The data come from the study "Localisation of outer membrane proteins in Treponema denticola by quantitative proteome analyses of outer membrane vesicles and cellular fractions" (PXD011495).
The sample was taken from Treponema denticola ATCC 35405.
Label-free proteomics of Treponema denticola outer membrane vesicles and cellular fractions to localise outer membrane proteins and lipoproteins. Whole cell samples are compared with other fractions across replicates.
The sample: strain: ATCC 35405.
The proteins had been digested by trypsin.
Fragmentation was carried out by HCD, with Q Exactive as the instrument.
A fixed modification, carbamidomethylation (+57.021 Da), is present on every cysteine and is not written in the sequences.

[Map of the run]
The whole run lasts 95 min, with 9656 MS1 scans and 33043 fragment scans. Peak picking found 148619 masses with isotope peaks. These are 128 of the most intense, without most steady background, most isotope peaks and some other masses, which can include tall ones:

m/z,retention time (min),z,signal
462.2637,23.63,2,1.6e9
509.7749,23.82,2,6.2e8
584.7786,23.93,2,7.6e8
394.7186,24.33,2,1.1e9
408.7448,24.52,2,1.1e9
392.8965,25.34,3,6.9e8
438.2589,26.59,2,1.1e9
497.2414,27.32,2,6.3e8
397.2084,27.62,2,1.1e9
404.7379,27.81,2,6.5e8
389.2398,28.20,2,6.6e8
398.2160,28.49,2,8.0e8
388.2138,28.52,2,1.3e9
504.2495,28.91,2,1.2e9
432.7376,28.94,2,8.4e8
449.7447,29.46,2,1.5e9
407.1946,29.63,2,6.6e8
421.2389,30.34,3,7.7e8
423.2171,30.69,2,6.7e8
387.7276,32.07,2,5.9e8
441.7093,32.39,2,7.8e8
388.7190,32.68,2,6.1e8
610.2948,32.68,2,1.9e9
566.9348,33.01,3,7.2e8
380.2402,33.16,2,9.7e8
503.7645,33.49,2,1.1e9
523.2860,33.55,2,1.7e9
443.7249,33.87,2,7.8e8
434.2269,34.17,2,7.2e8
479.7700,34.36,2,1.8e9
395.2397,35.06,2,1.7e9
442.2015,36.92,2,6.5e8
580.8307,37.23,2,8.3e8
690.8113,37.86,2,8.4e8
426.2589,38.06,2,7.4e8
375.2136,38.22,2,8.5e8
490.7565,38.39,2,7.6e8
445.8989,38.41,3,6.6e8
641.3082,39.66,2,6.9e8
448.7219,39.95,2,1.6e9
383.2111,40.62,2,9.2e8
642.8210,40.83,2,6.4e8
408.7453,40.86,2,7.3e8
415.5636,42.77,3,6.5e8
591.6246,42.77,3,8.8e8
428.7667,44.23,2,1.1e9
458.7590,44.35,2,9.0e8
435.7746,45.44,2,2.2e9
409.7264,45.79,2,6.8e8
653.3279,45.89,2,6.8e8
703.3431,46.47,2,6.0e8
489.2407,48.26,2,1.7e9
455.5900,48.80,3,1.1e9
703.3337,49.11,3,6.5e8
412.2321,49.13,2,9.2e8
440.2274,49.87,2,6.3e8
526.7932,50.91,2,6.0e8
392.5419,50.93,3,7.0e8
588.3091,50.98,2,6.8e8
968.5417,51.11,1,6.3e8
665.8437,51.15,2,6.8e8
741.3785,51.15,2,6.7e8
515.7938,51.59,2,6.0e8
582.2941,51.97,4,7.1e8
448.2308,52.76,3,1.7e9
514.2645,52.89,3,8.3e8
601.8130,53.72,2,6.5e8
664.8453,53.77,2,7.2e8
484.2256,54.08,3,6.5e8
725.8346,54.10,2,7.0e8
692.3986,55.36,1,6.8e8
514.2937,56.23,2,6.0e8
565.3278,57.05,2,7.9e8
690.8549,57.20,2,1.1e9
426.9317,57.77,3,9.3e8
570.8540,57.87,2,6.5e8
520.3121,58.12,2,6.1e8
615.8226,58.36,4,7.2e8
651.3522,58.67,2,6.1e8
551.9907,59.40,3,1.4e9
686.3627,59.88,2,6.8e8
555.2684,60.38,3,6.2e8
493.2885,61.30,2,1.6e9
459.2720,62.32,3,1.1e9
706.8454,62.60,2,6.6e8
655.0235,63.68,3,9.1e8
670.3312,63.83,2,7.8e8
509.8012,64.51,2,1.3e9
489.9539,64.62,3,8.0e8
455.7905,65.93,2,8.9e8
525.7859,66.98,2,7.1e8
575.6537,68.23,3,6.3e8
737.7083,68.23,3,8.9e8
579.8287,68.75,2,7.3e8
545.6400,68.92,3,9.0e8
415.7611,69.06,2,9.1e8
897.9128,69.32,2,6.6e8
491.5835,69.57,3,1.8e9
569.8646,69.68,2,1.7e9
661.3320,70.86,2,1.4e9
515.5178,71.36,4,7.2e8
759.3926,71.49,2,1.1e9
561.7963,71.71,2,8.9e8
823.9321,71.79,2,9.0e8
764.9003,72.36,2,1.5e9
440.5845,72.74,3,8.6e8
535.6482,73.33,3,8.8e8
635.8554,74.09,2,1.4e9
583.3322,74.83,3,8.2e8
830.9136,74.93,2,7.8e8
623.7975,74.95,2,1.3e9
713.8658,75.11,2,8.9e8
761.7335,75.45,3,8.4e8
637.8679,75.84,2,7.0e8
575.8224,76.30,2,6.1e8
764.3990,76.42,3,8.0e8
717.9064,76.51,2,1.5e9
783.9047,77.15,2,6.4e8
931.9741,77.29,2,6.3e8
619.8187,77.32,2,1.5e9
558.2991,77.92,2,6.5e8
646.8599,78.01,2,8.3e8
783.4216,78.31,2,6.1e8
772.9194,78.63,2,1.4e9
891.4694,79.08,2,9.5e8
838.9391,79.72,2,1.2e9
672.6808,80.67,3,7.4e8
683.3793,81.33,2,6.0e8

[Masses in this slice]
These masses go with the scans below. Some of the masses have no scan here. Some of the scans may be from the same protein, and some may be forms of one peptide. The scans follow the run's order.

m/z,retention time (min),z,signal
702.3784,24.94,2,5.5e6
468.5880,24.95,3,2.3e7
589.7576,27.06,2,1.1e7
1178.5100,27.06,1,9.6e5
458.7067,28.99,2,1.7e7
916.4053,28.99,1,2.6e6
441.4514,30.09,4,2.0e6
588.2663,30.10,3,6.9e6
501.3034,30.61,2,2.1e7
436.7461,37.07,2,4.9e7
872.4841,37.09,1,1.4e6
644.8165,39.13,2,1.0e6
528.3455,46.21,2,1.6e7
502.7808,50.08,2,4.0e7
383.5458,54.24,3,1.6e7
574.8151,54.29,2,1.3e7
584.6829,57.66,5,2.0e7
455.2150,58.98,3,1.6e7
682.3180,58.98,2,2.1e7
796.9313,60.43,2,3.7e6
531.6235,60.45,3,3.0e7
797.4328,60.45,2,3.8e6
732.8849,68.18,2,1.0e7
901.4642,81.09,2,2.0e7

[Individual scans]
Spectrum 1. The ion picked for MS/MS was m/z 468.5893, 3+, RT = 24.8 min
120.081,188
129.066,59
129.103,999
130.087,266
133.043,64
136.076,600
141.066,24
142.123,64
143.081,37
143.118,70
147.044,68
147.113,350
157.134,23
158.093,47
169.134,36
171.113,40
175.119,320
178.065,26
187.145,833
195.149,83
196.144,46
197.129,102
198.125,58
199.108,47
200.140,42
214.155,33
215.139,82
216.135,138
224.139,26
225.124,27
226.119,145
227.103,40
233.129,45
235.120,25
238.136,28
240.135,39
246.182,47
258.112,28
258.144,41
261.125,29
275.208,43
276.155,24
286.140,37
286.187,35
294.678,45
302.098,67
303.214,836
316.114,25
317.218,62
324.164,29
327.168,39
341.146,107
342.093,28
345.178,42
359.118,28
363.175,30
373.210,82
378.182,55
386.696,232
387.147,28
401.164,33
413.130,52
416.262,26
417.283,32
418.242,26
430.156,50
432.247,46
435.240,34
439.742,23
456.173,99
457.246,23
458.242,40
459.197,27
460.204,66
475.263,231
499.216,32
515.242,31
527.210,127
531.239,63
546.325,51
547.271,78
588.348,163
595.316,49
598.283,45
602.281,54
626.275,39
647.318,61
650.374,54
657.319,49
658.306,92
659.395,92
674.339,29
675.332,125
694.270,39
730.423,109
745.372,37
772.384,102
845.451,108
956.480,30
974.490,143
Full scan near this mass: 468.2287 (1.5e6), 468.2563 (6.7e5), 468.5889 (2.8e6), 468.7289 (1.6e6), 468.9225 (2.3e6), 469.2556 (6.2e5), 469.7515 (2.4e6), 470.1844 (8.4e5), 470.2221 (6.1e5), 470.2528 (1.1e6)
Explained peaks:
* 175.119 = y1
* 303.214 = y2
* 418.242 = y3
* 475.263 = y4
* 238.136 = y4^2
* 588.348 = y5
* 294.678 = y5^2
* 730.423 = y7
* 845.451 = y8
* 974.490 = y9
* 595.316 = y11^2
* 215.139 = b2
* 674.339 = b6
* 745.372 = b7
* 158.093 = y1-NH3
* 286.187 = y2-NH3
* 458.242 = y4-NH3
* 956.480 = y9-H2O
* 197.129 = b2-H2O
* 187.145 = a2
* 286.140 = internal-LGD
* 316.114 = internal-EDA
* 327.168 = internal-SKE-H2O
* 345.178 = internal-SKE
* 460.204 = internal-SKED
Candidate sequences:
1) TISKEDAALGDKR - 0.99
From: BON domain-containing protein (TDE_0009, Q73RS6)

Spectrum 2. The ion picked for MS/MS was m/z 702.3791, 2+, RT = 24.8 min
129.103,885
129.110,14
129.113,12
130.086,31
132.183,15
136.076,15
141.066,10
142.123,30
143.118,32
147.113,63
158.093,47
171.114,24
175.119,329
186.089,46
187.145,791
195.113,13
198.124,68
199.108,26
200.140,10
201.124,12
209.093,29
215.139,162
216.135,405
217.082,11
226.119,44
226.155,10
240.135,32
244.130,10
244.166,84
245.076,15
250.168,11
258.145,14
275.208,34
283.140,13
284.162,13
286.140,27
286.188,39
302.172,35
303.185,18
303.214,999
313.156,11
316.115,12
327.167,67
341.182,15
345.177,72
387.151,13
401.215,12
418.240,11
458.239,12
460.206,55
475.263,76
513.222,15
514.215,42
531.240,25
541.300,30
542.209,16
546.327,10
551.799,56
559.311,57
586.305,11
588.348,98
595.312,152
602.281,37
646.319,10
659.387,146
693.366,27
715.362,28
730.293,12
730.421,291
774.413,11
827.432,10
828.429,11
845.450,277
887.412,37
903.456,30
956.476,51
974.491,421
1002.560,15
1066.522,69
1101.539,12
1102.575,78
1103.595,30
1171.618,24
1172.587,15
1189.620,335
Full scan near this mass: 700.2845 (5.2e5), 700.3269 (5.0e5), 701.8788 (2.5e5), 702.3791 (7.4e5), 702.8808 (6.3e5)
Same neutral mass as scan 1, at another charge and at about the same time. Shared peaks include that scan's y2, y3, y4, y5, y7, y8, y9 and y11^2.
Explained peaks:
* 175.119 = y1
* 303.214 = y2
* 418.240 = y3
* 475.263 = y4
* 588.348 = y5
* 659.387 = y6
* 730.421 = y7
* 845.450 = y8
* 974.491 = y9
* 551.799 = y10^2
* 1189.620 = y11
* 595.312 = y11^2
* 215.139 = b2
* 302.172 = b3
* 559.311 = b5
* 1101.539 = b11
* 158.093 = y1-NH3
* 286.188 = y2-NH3
* 401.215 = y3-NH3
* 458.239 = y4-NH3
* 827.432 = y8-H2O
* 828.429 = y8-NH3
* 956.476 = y9-H2O
* 1171.618 = y11-H2O
* 1172.587 = y11-NH3
* 586.305 = y11-H2O^2
* 284.162 = b3-H2O
* 541.300 = b5-H2O
* 187.145 = a2
* 143.118 = internal-LG-CO
* 171.114 = internal-LG
* 198.124 = internal-SK-H2O
* 201.124 = internal-IS
* 216.135 = internal-SK
* 217.082 = internal-ED-CO
* 240.135 = internal-KE-H2O
* 244.130 = internal-DK
* 245.076 = internal-ED
* 258.145 = internal-KE
* 286.140 = internal-LGD
* 316.115 = internal-EDA
* 327.167 = internal-SKE-H2O
* 345.177 = internal-SKE
* 387.151 = internal-EDAA
* 460.206 = internal-SKED
* 129.113 = immonium R
Candidate sequences:
1) TISKEDAALGDKR - 0.99
From: BON domain-containing protein (TDE_0009, Q73RS6)

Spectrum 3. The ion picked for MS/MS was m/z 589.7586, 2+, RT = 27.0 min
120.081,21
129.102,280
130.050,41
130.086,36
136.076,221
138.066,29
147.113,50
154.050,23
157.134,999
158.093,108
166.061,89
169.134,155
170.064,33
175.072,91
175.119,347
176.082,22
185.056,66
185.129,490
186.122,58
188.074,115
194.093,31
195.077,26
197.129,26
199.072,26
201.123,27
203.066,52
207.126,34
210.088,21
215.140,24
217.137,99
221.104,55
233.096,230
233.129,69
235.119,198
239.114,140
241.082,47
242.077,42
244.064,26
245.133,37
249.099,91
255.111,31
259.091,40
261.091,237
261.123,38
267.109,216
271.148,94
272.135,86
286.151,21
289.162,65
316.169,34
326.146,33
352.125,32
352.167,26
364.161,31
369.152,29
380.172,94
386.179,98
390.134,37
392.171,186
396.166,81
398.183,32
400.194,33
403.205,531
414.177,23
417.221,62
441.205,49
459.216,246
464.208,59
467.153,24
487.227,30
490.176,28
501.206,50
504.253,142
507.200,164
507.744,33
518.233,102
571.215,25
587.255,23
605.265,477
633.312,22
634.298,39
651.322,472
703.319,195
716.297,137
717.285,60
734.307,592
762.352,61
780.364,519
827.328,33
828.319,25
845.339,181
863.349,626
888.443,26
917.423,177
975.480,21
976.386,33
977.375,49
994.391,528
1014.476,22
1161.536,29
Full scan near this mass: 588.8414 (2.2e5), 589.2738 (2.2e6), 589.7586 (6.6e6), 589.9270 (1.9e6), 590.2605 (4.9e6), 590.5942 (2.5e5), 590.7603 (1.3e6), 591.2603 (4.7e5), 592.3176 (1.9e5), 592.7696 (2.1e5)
Explained peaks:
* 175.119 = y1
* 289.162 = y2
* 403.205 = y3
* 518.233 = y4
* 605.265 = y5
* 734.307 = y6
* 863.349 = y7
* 994.391 = y8
* 185.129 = b2
* 316.169 = b3
* 158.093 = y1-NH3
* 272.135 = y2-NH3
* 386.179 = y3-NH3
* 501.206 = y4-NH3
* 587.255 = y5-H2O
* 716.297 = y6-H2O
* 717.285 = y6-NH3
* 845.339 = y7-H2O
* 976.386 = y8-H2O
* 157.134 = a2
* 175.072 = internal-SD-CO
* 185.056 = internal-SD-H2O
* 203.066 = internal-SD
* 217.137 = internal-LM-CO
* 233.096 = internal-ME-CO
* 241.082 = internal-EE-H2O
* 245.133 = internal-LM
* 259.091 = internal-EE
* 261.091 = internal-ME
* 390.134 = internal-MEE
Candidate sequences:
1) ALMEESDNNR - 0.99
From: BON domain-containing protein (TDE_0009, Q73RS6)
Probably mixed in: YPHEFSGGQR (2+, m/z 589.27): b2 261.123, b3 398.183, y4 417.221, y5 504.253, y6 651.322, y7 780.364, y8 917.423, y9 1014.476

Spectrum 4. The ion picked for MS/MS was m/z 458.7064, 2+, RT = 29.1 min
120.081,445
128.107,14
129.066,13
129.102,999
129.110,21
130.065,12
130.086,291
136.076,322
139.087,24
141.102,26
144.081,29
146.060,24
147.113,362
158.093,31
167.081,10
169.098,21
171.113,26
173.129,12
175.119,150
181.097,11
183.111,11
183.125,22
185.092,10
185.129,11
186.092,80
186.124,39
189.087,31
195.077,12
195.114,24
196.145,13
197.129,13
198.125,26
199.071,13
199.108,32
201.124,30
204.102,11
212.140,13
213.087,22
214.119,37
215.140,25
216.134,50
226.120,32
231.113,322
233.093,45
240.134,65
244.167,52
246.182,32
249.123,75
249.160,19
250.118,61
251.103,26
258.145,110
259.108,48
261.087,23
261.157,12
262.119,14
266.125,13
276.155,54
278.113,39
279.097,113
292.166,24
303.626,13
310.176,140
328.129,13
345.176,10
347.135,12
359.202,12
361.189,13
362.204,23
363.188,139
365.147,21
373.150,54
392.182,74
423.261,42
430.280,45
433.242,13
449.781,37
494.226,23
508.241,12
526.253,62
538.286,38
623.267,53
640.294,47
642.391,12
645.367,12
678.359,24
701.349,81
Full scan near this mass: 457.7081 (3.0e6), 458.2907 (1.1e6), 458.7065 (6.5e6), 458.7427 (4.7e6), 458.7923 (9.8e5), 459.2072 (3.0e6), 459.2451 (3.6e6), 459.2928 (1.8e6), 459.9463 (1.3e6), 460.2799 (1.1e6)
Explained peaks:
* 147.113 = y1
* 276.155 = y2
* 363.188 = y3
* 526.253 = y4
* 640.294 = y5
* 129.102 = y1-H2O
* 130.086 = y1-NH3
* 258.145 = y2-H2O
* 345.176 = y3-H2O
* 508.241 = y4-H2O
* 623.267 = y5-NH3
* 259.108 = b2-H2O
* 373.150 = b3-H2O
* 249.123 = a2
* 347.135 = internal-NYS-H2O
* 365.147 = internal-NYS
* 120.081 = immonium F
* 136.076 = immonium Y
Candidate sequences:
1) EFNYSEK - 0.99
From: BON domain-containing protein (TDE_0009, Q73RS6)
Probably mixed in: SKYDLYK (2+, m/z 458.74): b2 216.134, y2 310.176, y3 423.261, b4 494.226, y4 538.286, y5 701.349

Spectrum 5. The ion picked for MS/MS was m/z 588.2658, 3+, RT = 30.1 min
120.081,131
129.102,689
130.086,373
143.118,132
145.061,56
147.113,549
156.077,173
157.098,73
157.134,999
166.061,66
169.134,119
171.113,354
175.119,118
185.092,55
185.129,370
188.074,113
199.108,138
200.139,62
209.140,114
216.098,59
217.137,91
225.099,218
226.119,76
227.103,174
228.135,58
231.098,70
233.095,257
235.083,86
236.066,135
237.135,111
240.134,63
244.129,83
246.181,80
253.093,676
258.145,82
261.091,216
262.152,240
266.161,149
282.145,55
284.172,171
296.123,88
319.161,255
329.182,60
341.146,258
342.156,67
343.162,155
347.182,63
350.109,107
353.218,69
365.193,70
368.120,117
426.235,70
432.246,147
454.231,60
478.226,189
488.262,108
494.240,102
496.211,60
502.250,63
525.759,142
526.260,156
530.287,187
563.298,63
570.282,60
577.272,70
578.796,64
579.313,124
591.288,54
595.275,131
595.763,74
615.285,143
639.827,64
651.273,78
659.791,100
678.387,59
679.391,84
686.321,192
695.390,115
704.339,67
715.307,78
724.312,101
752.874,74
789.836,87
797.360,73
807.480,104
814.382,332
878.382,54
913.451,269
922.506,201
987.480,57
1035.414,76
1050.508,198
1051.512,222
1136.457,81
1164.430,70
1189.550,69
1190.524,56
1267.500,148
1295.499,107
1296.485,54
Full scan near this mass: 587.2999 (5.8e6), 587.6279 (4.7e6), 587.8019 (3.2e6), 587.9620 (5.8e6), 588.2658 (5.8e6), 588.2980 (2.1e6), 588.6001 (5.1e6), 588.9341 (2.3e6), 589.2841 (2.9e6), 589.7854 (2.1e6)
Relative to scan 3, this peptide measures about 584.27 Da heavier. The peaks in common include that scan's b2. Shifted by that mass: scan 3's y3 to 987.480 (y8 here), y5 to 1189.550 (y10 here).
Explained peaks:
* 147.113 = y1
* 284.172 = y2
* 488.262 = y4
* 987.480 = y8
* 494.240 = y8^2
* 1189.550 = y10
* 595.275 = y10^2
* 659.791 = y11^2
* 724.312 = y12^2
* 789.836 = y13^2
* 185.129 = b2
* 129.102 = y1-H2O
* 130.086 = y1-NH3
* 266.161 = y2-H2O
* 651.273 = y11-NH3^2
* 715.307 = y12-H2O^2
* 157.134 = a2
* 342.156 = internal-GFH
* 120.081 = immonium F
Candidate sequences:
1) ALMEESDNNRDGFHK - 0.99
From: BON domain-containing protein (TDE_0009, Q73RS6)
Probably mixed in: LGSPENIHVQAHSESR (3+, m/z 587.63): b2 171.113, y1 175.119, b3 258.145, y2 262.152, y4 478.226, y5 615.285, y6 686.321, y7 814.382, y8 913.451, y9 1050.508

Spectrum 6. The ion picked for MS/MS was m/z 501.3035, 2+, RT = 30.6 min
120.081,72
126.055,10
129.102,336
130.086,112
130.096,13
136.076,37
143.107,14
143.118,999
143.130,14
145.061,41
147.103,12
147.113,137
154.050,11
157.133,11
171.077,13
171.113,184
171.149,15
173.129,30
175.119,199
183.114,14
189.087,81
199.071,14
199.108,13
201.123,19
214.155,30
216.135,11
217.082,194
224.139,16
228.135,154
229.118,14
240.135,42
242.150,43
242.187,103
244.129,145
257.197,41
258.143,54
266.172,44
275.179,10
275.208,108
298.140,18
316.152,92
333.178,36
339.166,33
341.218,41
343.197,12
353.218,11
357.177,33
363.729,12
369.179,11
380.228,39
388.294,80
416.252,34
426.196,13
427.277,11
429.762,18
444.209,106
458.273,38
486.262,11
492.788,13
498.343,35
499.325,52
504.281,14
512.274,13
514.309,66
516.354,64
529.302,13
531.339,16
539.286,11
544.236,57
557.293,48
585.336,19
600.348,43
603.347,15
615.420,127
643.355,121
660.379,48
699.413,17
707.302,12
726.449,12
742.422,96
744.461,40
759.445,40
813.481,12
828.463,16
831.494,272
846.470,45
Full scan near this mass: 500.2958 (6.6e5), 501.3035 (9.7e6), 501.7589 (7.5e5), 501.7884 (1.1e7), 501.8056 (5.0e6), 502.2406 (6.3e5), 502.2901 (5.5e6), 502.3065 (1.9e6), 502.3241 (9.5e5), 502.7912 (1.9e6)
Explained peaks:
* 147.113 = y1
* 275.208 = y2
* 388.294 = y3
* 516.354 = y4
* 615.420 = y5
* 744.461 = y6
* 831.494 = y7
* 416.252 = y7^2
* 171.113 = b2
* 258.143 = b3
* 486.262 = b5
* 129.102 = y1-H2O
* 130.086 = y1-NH3
* 257.197 = y2-H2O
* 498.343 = y4-H2O
* 499.325 = y4-NH3
* 726.449 = y6-H2O
* 363.729 = y6-H2O^2
* 813.481 = y7-H2O
* 240.135 = b3-H2O
* 369.179 = b4-H2O
* 143.118 = a2
* 492.788 = prec-NH3^2
* 173.129 = internal-IS-CO
* 183.114 = internal-IS-H2O
* 189.087 = internal-SE-CO
* 199.071 = internal-SE-H2O
* 201.123 = internal-IS
* 214.155 = internal-QL-CO
* 217.082 = internal-SE
* 228.135 = internal-VQ
* 229.118 = internal-EV
* 242.150 = internal-QL
* 242.187 = internal-LK
* 298.140 = internal-SEV-H2O
* 316.152 = internal-SEV
* 339.166 = internal-EVQ-H2O
* 341.218 = internal-VQL
* 357.177 = internal-EVQ
* 444.209 = internal-SEVQ
Candidate sequences:
1) GISEVQLKK - 0.99
From: BON domain-containing protein (TDE_0009, Q73RS6)

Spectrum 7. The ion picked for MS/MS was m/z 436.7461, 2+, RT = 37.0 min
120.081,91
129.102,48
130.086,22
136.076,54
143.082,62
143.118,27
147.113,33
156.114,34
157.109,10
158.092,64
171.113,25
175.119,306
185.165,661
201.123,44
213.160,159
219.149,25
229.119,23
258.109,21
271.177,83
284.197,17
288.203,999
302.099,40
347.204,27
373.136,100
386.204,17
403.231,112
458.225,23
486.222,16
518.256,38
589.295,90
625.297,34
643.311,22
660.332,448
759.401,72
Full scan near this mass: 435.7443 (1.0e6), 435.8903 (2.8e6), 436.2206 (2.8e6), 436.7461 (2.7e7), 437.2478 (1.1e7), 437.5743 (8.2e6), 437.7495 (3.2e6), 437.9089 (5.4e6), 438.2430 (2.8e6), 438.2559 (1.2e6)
Explained peaks:
* 175.119 = y1
* 288.203 = y2
* 403.231 = y3
* 518.256 = y4
* 589.295 = y5
* 660.332 = y6
* 759.401 = y7
* 213.160 = b2
* 284.197 = b3
* 157.109 = y1-H2O
* 158.092 = y1-NH3
* 271.177 = y2-NH3
* 386.204 = y3-NH3
* 643.311 = y6-NH3
* 185.165 = a2
* 143.082 = internal-AA
* 143.118 = internal-VA-CO
* 171.113 = internal-VA
* 201.123 = internal-DI-CO
* 229.119 = internal-DI
* 258.109 = internal-AAD
* 302.099 = internal-ADD
* 373.136 = internal-AADD
Candidate sequences:
1) LVAADDIR - 0.99
From: BON domain-containing protein (TDE_0009, Q73RS6)

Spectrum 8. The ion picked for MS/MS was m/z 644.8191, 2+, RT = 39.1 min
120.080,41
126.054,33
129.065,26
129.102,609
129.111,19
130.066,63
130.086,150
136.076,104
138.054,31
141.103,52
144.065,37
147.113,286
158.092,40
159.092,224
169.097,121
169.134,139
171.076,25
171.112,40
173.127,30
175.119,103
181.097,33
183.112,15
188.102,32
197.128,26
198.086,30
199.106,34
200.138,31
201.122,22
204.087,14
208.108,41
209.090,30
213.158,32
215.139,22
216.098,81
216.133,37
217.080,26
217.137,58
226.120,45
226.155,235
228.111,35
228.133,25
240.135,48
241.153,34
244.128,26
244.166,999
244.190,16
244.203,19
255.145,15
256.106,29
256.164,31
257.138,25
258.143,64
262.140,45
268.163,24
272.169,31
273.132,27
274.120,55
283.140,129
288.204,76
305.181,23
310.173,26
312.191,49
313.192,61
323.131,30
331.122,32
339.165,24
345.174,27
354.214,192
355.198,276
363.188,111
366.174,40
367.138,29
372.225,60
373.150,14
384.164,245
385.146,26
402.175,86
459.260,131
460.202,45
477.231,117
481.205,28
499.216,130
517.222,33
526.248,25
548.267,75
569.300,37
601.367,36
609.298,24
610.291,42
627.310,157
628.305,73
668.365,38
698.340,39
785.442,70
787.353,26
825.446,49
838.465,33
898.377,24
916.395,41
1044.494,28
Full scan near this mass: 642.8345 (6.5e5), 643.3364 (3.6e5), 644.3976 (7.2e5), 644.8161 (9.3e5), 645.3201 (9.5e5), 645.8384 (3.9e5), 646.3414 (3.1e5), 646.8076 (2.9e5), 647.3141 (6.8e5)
Relative to scan 4, the neutral mass is about 372.23 Da heavier. Shared peaks include scan 4's y1, y3 and y4.
Explained peaks:
* 147.113 = y1
* 363.188 = y3
* 526.248 = y4
* 787.353 = y6
* 916.395 = y7
* 1044.494 = y8
* 129.102 = y1-H2O
* 130.086 = y1-NH3
* 258.143 = y2-H2O
* 345.174 = y3-H2O
* 898.377 = y7-H2O
* 217.137 = a2
* 120.080 = immonium F
* 136.076 = immonium Y
Candidate sequences:
1) LMKEFNYSEK - 0.85
From: BON domain-containing protein (TDE_0009, Q73RS6)

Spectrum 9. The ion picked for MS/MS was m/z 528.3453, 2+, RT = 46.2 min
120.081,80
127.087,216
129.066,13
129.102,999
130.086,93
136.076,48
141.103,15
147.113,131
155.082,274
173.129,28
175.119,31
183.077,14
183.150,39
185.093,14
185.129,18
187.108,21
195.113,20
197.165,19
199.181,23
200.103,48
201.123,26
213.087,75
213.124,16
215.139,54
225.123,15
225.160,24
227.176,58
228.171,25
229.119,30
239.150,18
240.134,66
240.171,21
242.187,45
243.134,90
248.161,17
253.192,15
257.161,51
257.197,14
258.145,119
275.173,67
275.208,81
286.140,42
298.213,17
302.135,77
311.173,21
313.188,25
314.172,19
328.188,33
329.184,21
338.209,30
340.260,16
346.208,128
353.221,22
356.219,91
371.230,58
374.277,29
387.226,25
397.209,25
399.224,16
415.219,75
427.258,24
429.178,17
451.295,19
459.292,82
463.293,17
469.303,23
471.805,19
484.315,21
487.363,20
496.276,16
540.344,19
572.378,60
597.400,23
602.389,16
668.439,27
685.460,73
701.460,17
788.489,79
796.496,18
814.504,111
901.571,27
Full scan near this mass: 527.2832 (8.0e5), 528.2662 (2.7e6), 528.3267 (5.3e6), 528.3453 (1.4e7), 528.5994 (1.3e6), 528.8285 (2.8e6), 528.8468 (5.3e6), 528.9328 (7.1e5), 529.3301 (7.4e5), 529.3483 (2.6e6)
Explained peaks:
* 147.113 = y1
* 275.173 = y2
* 346.208 = y3
* 459.292 = y4
* 572.378 = y5
* 685.460 = y6
* 814.504 = y7
* 471.805 = y8^2
* 242.187 = b2
* 371.230 = b3
* 484.315 = b4
* 597.400 = b5
* 129.102 = y1-H2O
* 130.086 = y1-NH3
* 257.161 = y2-H2O
* 258.145 = y2-NH3
* 329.184 = y3-NH3
* 668.439 = y6-NH3
* 796.496 = y7-H2O
* 463.293 = y8-NH3^2
* 225.160 = b2-NH3
* 353.221 = b3-H2O
* 298.213 = internal-LLA
* 313.188 = internal-LAQ
* 338.209 = internal-ELL-H2O
* 340.260 = internal-LLL
* 356.219 = internal-ELL
* 469.303 = internal-ELLL
Candidate sequences:
1) LKELLLAQK - 0.99
From: BON domain-containing protein (TDE_0009, Q73RS6)

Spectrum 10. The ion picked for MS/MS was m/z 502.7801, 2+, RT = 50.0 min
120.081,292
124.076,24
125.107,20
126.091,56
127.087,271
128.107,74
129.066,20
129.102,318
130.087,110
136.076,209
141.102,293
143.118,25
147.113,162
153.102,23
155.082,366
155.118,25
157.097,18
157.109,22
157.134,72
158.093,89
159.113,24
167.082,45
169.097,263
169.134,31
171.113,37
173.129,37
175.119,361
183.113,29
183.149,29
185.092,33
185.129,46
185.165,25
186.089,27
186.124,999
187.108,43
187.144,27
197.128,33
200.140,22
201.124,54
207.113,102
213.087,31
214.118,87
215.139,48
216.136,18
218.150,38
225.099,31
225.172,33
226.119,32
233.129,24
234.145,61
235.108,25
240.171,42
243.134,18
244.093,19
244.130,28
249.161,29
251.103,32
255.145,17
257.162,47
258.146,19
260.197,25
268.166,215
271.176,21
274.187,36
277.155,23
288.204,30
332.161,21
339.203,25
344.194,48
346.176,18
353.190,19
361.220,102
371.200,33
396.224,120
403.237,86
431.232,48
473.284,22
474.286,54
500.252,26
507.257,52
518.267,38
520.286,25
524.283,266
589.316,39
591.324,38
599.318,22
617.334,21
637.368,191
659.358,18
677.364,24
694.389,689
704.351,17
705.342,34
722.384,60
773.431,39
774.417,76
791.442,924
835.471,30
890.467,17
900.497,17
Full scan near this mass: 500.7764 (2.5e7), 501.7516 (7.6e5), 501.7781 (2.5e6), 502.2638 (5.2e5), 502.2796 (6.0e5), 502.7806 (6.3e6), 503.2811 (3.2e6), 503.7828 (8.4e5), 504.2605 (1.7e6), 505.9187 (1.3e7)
Explained peaks:
* 175.119 = y1
* 274.187 = y2
* 361.220 = y3
* 524.283 = y4
* 637.368 = y5
* 694.389 = y6
* 791.442 = y7
* 396.224 = y7^2
* 214.118 = b2
* 157.109 = y1-H2O
* 158.093 = y1-NH3
* 257.162 = y2-NH3
* 344.194 = y3-NH3
* 507.257 = y4-NH3
* 677.364 = y6-NH3
* 773.431 = y7-H2O
* 774.417 = y7-NH3
* 186.124 = a2
* 127.087 = internal-PG-CO
* 143.118 = internal-GL-CO
* 155.082 = internal-PG
* 159.113 = internal-SV-CO
* 169.097 = internal-SV-H2O
* 169.134 = internal-VP-CO
* 171.113 = internal-GL
* 187.108 = internal-SV
* 197.128 = internal-VP
* 249.161 = internal-LY-CO
* 251.103 = internal-YS
* 268.166 = internal-PGL
* 277.155 = internal-LY
* 431.232 = internal-PGLY
* 617.334 = internal-PGLYSV
* 136.076 = immonium Y
Candidate sequences:
1) NVPGLYSVR - 0.99
From: BON domain-containing protein (TDE_0009, Q73RS6)

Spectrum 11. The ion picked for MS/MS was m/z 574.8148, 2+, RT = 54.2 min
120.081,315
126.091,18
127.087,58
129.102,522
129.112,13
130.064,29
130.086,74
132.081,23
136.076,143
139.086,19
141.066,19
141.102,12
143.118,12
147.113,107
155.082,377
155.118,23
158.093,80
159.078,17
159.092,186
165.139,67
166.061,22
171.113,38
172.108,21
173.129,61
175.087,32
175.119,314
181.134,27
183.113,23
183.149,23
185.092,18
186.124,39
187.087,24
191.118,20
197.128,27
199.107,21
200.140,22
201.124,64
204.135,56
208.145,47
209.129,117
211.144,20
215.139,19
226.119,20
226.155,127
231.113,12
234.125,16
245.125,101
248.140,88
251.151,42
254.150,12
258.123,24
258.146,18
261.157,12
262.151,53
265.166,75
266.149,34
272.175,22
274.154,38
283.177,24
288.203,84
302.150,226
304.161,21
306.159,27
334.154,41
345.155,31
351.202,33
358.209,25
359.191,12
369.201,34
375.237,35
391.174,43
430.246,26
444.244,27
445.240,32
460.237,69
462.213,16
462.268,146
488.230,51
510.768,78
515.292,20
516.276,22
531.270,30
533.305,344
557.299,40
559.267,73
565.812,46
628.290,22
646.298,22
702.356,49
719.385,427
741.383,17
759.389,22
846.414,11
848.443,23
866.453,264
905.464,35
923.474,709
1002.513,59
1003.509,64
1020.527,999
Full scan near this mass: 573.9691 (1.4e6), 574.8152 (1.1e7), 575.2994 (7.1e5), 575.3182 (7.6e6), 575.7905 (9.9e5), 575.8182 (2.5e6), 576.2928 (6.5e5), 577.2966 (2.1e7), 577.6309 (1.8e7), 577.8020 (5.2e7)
Explained peaks:
* 175.119 = y1
* 262.151 = y2
* 375.237 = y3
* 462.268 = y4
* 533.305 = y5
* 719.385 = y6
* 866.453 = y7
* 923.474 = y8
* 1020.527 = y9
* 510.768 = y9^2
* 226.155 = b2
* 283.177 = b3
* 430.246 = b4
* 444.244 = b8^2
* 158.093 = y1-NH3
* 245.125 = y2-NH3
* 358.209 = y3-NH3
* 445.240 = y4-NH3
* 515.292 = y5-H2O
* 516.276 = y5-NH3
* 702.356 = y6-NH3
* 848.443 = y7-H2O
* 905.464 = y8-H2O
* 1002.513 = y9-H2O
* 1003.509 = y9-NH3
* 208.145 = b2-H2O
* 209.129 = b2-NH3
* 265.166 = b3-H2O
* 266.149 = b3-NH3
* 565.812 = prec-H2O^2
* 127.087 = internal-PG-CO
* 141.066 = internal-AS-H2O
* 155.082 = internal-PG
* 159.078 = internal-AS
* 173.129 = internal-SL-CO
* 183.113 = internal-SL-H2O
* 201.124 = internal-SL
* 258.123 = internal-WA
* 302.150 = internal-PGF
* 306.159 = internal-FW-CO
* 334.154 = internal-FW
* 345.155 = internal-WAS
* 359.191 = internal-ASLS
* 462.213 = internal-GFWA
* 488.230 = internal-PGFW
* 559.267 = internal-PGFWA
* 646.298 = internal-PGFWAS
* 120.081 = immonium F
* 129.112 = immonium R
* 159.092 = immonium W
Candidate sequences:
1) KPGFWASLSR - 0.99
From: BON domain-containing protein (TDE_0009, Q73RS6)

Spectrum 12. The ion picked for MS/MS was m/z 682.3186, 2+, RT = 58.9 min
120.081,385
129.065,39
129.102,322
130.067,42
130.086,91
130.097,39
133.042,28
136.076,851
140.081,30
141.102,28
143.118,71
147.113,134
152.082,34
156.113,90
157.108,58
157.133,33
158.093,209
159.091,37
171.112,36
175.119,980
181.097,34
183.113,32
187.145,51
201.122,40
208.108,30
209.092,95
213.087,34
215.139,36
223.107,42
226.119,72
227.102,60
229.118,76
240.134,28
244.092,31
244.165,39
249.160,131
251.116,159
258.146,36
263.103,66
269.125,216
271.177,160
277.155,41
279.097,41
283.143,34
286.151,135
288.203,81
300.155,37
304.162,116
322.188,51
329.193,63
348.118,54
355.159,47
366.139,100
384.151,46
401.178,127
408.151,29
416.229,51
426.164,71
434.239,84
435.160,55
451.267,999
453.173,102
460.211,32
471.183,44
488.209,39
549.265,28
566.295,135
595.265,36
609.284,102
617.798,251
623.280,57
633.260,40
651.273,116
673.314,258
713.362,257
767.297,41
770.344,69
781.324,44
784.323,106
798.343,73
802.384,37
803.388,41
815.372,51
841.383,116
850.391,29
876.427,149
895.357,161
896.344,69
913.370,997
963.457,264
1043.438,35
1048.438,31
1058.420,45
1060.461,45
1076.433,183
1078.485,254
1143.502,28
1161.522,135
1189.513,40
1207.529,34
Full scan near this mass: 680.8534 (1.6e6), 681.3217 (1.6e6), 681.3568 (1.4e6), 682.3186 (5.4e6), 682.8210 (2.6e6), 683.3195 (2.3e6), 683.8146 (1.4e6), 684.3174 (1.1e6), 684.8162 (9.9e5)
Explained peaks:
* 175.119 = y1
* 288.203 = y2
* 451.267 = y3
* 566.295 = y4
* 713.362 = y5
* 876.427 = y6
* 963.457 = y7
* 1078.485 = y8
* 617.798 = y9^2
* 286.151 = b2
* 401.178 = b3
* 488.209 = b4
* 651.273 = b5
* 798.343 = b6
* 913.370 = b7
* 1076.433 = b8
* 1189.513 = b9
* 595.265 = b9^2
* 157.108 = y1-H2O
* 158.093 = y1-NH3
* 271.177 = y2-NH3
* 434.239 = y3-NH3
* 549.265 = y4-NH3
* 609.284 = y9-NH3^2
* 269.125 = b2-NH3
* 384.151 = b3-NH3
* 471.183 = b4-NH3
* 633.260 = b5-H2O
* 895.357 = b7-H2O
* 896.344 = b7-NH3
* 1058.420 = b8-H2O
* 623.280 = a5
* 770.344 = a6
* 1048.438 = a8
* 1161.522 = a9
* 673.314 = prec-H2O^2
* 249.160 = internal-YL-CO
* 263.103 = internal-FD
* 277.155 = internal-YL
* 279.097 = internal-DY
* 426.164 = internal-YFD
* 120.081 = immonium F
* 136.076 = immonium Y
Candidate sequences:
1) ERDSYFDYLR - 0.99
From: BON domain-containing protein (TDE_0009, Q73RS6)

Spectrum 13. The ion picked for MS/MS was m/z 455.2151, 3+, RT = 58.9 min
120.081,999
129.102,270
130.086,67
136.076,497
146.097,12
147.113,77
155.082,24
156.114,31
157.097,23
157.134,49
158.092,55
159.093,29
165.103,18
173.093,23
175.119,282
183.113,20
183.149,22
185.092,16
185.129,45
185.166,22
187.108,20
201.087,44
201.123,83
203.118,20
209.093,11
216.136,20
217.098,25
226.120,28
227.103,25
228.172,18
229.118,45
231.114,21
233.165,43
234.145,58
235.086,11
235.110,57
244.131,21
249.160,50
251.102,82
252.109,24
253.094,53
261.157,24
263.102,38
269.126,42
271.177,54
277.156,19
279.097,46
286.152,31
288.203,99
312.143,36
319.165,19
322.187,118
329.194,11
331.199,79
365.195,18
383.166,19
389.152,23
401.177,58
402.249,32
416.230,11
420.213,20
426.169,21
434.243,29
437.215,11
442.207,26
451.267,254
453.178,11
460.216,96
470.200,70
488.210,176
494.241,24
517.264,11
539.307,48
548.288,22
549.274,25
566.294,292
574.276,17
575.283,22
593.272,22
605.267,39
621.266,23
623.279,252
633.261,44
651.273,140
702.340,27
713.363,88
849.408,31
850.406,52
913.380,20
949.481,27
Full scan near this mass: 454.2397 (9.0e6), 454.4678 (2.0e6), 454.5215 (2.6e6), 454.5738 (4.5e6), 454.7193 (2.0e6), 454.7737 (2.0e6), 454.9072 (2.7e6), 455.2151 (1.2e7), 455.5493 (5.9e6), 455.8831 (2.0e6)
The same neutral mass as scan 12, at another charge and at about the same time. Recurring here: that scan's b3, b4, b5, y1, y2, y3, y4 and y5.
Explained peaks:
* 175.119 = y1
* 288.203 = y2
* 451.267 = y3
* 566.294 = y4
* 713.363 = y5
* 286.152 = b2
* 401.177 = b3
* 488.210 = b4
* 651.273 = b5
* 158.092 = y1-NH3
* 271.177 = y2-NH3
* 434.243 = y3-NH3
* 548.288 = y4-H2O
* 269.126 = b2-NH3
* 383.166 = b3-H2O
* 470.200 = b4-H2O
* 633.261 = b5-H2O
* 460.216 = a4
* 623.279 = a5
* 235.110 = internal-FD-CO
* 249.160 = internal-YL-CO
* 251.102 = internal-SY
* 263.102 = internal-FD
* 277.156 = internal-YL
* 279.097 = internal-DY
* 426.169 = internal-YFD
* 120.081 = immonium F
* 136.076 = immonium Y
Candidate sequences:
1) ERDSYFDYLR - 0.99
From: BON domain-containing protein (TDE_0009, Q73RS6)

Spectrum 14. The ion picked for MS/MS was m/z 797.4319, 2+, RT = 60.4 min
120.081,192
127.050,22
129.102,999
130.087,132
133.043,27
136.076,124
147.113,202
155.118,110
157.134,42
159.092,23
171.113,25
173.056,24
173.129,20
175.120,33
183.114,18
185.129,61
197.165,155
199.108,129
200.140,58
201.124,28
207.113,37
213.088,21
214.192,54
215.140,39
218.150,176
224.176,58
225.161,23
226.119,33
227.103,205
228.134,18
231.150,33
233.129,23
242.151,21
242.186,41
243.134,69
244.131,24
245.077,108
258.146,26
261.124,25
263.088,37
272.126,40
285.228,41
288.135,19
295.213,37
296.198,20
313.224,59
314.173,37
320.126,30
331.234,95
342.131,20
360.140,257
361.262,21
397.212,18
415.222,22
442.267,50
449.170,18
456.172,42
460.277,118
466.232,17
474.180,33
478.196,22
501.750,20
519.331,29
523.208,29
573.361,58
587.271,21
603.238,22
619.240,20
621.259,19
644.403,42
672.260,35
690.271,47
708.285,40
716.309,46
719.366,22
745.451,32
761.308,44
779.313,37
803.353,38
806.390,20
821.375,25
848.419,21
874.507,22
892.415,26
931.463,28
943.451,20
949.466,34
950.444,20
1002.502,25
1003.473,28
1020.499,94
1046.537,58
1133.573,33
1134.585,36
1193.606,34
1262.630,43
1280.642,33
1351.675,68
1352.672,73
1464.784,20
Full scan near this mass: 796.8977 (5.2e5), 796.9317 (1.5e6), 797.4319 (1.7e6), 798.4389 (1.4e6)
Explained peaks:
* 147.113 = y1
* 218.150 = y2
* 331.234 = y3
* 460.277 = y4
* 573.361 = y5
* 644.403 = y6
* 745.451 = y7
* 1046.537 = y10
* 1193.606 = y11
* 1280.642 = y12
* 1351.675 = y13
* 242.186 = b2
* 313.224 = b3
* 719.366 = b7
* 848.419 = b8
* 949.466 = b9
* 1020.499 = b10
* 1133.573 = b11
* 1262.630 = b12
* 129.102 = y1-H2O
* 130.087 = y1-NH3
* 200.140 = y2-H2O
* 201.124 = y2-NH3
* 442.267 = y4-H2O
* 224.176 = b2-H2O
* 225.161 = b2-NH3
* 295.213 = b3-H2O
* 296.198 = b3-NH3
* 466.232 = b9-H2O^2
* 1003.473 = b10-NH3
* 501.750 = b10-H2O^2
* 214.192 = a2
* 285.228 = a3
* 314.173 = internal-AIE
* 320.126 = internal-FGD
* 415.222 = internal-ETAI
* 449.170 = internal-FGDE
* 120.081 = immonium F
* 1134.585 = b11 iso1
* 1352.672 = y13 iso1
Candidate sequences:
1) KIASFGDETAIELAK via the M+1 peak - 0.99
From: BON domain-containing protein (TDE_0009, Q73RS6)

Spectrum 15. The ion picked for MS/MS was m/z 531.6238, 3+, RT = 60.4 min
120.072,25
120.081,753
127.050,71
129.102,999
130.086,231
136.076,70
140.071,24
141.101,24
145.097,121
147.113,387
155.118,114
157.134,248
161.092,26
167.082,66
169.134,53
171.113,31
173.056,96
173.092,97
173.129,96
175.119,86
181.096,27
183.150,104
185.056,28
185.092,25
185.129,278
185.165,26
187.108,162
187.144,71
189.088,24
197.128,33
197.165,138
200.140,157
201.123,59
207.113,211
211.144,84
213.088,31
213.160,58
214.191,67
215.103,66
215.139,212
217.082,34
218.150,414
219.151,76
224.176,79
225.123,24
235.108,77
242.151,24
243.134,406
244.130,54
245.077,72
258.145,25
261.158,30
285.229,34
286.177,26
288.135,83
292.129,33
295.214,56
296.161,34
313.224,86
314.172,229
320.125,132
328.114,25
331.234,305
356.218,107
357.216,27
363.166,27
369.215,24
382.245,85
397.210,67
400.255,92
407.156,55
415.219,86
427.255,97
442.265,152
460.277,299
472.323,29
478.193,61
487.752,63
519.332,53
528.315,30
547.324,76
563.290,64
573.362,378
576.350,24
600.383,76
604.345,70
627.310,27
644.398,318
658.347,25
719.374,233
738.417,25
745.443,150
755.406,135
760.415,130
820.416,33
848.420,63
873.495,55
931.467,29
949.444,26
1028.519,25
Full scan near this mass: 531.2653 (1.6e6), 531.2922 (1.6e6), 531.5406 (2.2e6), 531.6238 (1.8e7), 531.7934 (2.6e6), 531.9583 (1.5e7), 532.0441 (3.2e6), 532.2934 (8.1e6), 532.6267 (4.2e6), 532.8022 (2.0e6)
Explained peaks:
* 147.113 = y1
* 218.150 = y2
* 331.234 = y3
* 460.277 = y4
* 573.362 = y5
* 644.398 = y6
* 745.443 = y7
* 313.224 = b3
* 400.255 = b4
* 547.324 = b5
* 604.345 = b6
* 719.374 = b7
* 848.420 = b8
* 129.102 = y1-H2O
* 130.086 = y1-NH3
* 200.140 = y2-H2O
* 201.123 = y2-NH3
* 442.265 = y4-H2O
* 1028.519 = y10-H2O
* 224.176 = b2-H2O
* 295.214 = b3-H2O
* 382.245 = b4-H2O
* 214.191 = a2
* 285.229 = a3
* 519.332 = a5
* 576.350 = a6
* 820.416 = a8
* 145.097 = internal-TA-CO
* 157.134 = internal-IA-CO
* 173.056 = internal-GD
* 173.092 = internal-TA
* 185.129 = internal-IA
* 207.113 = internal-SF-CO
* 215.139 = internal-IE-CO
* 217.082 = internal-DE-CO
* 225.123 = internal-IE-H2O
* 235.108 = internal-SF
* 243.134 = internal-IE
* 245.077 = internal-DE
* 286.177 = internal-TAI
* 292.129 = internal-SFG
* 296.161 = internal-AIE-H2O
* 314.172 = internal-AIE
* 320.125 = internal-FGD
* 356.218 = internal-IEL
* 363.166 = internal-ASFG
* 407.156 = internal-SFGD
* 415.219 = internal-ETAI
* 427.255 = internal-AIEL
* 120.081 = immonium F
Candidate sequences:
1) KIASFGDETAIELAK - 0.99
From: BON domain-containing protein (TDE_0009, Q73RS6)

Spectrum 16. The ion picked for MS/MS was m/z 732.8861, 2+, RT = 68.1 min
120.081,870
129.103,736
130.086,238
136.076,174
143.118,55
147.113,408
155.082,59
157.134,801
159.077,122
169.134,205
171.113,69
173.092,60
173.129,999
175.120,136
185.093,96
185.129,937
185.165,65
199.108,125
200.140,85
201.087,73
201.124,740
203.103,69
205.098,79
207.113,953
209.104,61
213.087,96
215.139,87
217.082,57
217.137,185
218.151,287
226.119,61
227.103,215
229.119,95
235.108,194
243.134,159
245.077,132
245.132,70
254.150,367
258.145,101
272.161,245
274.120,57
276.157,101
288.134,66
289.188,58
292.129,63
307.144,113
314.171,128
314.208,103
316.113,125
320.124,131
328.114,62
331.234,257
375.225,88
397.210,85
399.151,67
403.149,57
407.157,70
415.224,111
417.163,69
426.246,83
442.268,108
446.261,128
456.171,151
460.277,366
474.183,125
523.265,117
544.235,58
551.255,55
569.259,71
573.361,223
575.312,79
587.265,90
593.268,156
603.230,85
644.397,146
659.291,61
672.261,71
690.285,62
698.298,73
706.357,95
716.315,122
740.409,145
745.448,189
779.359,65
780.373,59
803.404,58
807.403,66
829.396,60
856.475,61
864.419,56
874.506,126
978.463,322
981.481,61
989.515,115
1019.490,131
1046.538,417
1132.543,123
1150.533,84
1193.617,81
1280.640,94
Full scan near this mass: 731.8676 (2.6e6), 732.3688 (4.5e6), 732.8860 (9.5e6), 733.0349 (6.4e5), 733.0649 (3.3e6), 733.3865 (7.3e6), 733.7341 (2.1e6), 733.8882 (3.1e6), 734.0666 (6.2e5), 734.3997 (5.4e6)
Compared with scan 15, this peptide measures about 128.09 Da lighter. Shared peaks include scan 15's y1, y2, y3, y4, y5, y6 and y7. Moved by the same mass: that scan's b3 to 185.129 (b2 here), b4 to 272.161 (b3 here).
Explained peaks:
* 147.113 = y1
* 218.151 = y2
* 331.234 = y3
* 460.277 = y4
* 573.361 = y5
* 644.397 = y6
* 745.448 = y7
* 989.515 = y9
* 1046.538 = y10
* 1193.617 = y11
* 1280.640 = y12
* 185.129 = b2
* 272.161 = b3
* 129.103 = y1-H2O
* 130.086 = y1-NH3
* 200.140 = y2-H2O
* 201.124 = y2-NH3
* 314.208 = y3-NH3
* 442.268 = y4-H2O
* 856.475 = y8-H2O
* 254.150 = b3-H2O
* 157.134 = a2
* 155.082 = internal-TA-H2O
* 159.077 = internal-AS
* 173.092 = internal-TA
* 205.098 = internal-FG
* 207.113 = internal-SF-CO
* 215.139 = internal-IE-CO
* 217.082 = internal-DE-CO
* 235.108 = internal-SF
* 243.134 = internal-IE
* 245.077 = internal-DE
* 274.120 = internal-SFG-H2O
* 292.129 = internal-SFG
* 314.171 = internal-AIE
* 320.124 = internal-FGD
* 403.149 = internal-GDET
* 407.157 = internal-SFGD
* 417.163 = internal-DETA
* 120.081 = immonium F
Candidate sequences:
1) IASFGDETAIELAK - 0.99
From: BON domain-containing protein (TDE_0009, Q73RS6)
Probably mixed in: TVIMTDLDEAVEK (2+, m/z 732.37): y2 276.157, y3 375.225, y4 446.261, y9 1019.490, y10 1150.533

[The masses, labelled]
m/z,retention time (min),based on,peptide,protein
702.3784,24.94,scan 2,TISKEDAALGDKR,BON domain-containing protein (Q73RS6)
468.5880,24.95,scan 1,TISKEDAALGDKR,BON domain-containing protein (Q73RS6)
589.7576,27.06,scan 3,ALMEESDNNR,BON domain-containing protein (Q73RS6)
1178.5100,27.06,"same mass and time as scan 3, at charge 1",ALMEESDNNR,BON domain-containing protein (Q73RS6)
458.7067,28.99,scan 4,EFNYSEK,BON domain-containing protein (Q73RS6)
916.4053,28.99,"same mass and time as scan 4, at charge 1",EFNYSEK,BON domain-containing protein (Q73RS6)
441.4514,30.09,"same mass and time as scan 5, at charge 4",ALMEESDNNRDGFHK,BON domain-containing protein (Q73RS6)
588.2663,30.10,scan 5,ALMEESDNNRDGFHK,BON domain-containing protein (Q73RS6)
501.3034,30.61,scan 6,GISEVQLKK,BON domain-containing protein (Q73RS6)
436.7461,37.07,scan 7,LVAADDIR,BON domain-containing protein (Q73RS6)
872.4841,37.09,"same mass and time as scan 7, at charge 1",LVAADDIR,BON domain-containing protein (Q73RS6)
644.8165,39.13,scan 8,LMKEFNYSEK,BON domain-containing protein (Q73RS6)
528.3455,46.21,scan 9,LKELLLAQK,BON domain-containing protein (Q73RS6)
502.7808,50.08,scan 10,NVPGLYSVR,BON domain-containing protein (Q73RS6)
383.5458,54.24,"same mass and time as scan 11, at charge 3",KPGFWASLSR,BON domain-containing protein (Q73RS6)
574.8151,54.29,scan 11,KPGFWASLSR,BON domain-containing protein (Q73RS6)
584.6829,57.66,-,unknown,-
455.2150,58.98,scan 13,ERDSYFDYLR,BON domain-containing protein (Q73RS6)
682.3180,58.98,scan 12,ERDSYFDYLR,BON domain-containing protein (Q73RS6)
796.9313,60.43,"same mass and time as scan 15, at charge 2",KIASFGDETAIELAK,BON domain-containing protein (Q73RS6)
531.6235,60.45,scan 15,KIASFGDETAIELAK,BON domain-containing protein (Q73RS6)
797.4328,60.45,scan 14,KIASFGDETAIELAK via the M+1 peak,BON domain-containing protein (Q73RS6)
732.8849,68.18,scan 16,IASFGDETAIELAK,BON domain-containing protein (Q73RS6)
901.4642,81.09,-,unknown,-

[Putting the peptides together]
- Scans 1, 2, 3, 4, 5, 6, 7, 8, 9, 10, 11, 12, 13, 14, 15 and 16: 13 peptides of BON domain-containing protein (TDE_0009, Q73RS6). These scans cover residues 9-23, 43-51, 56-75, 100-116, 120-129, 133-147 and 185-206 of its 273 residues.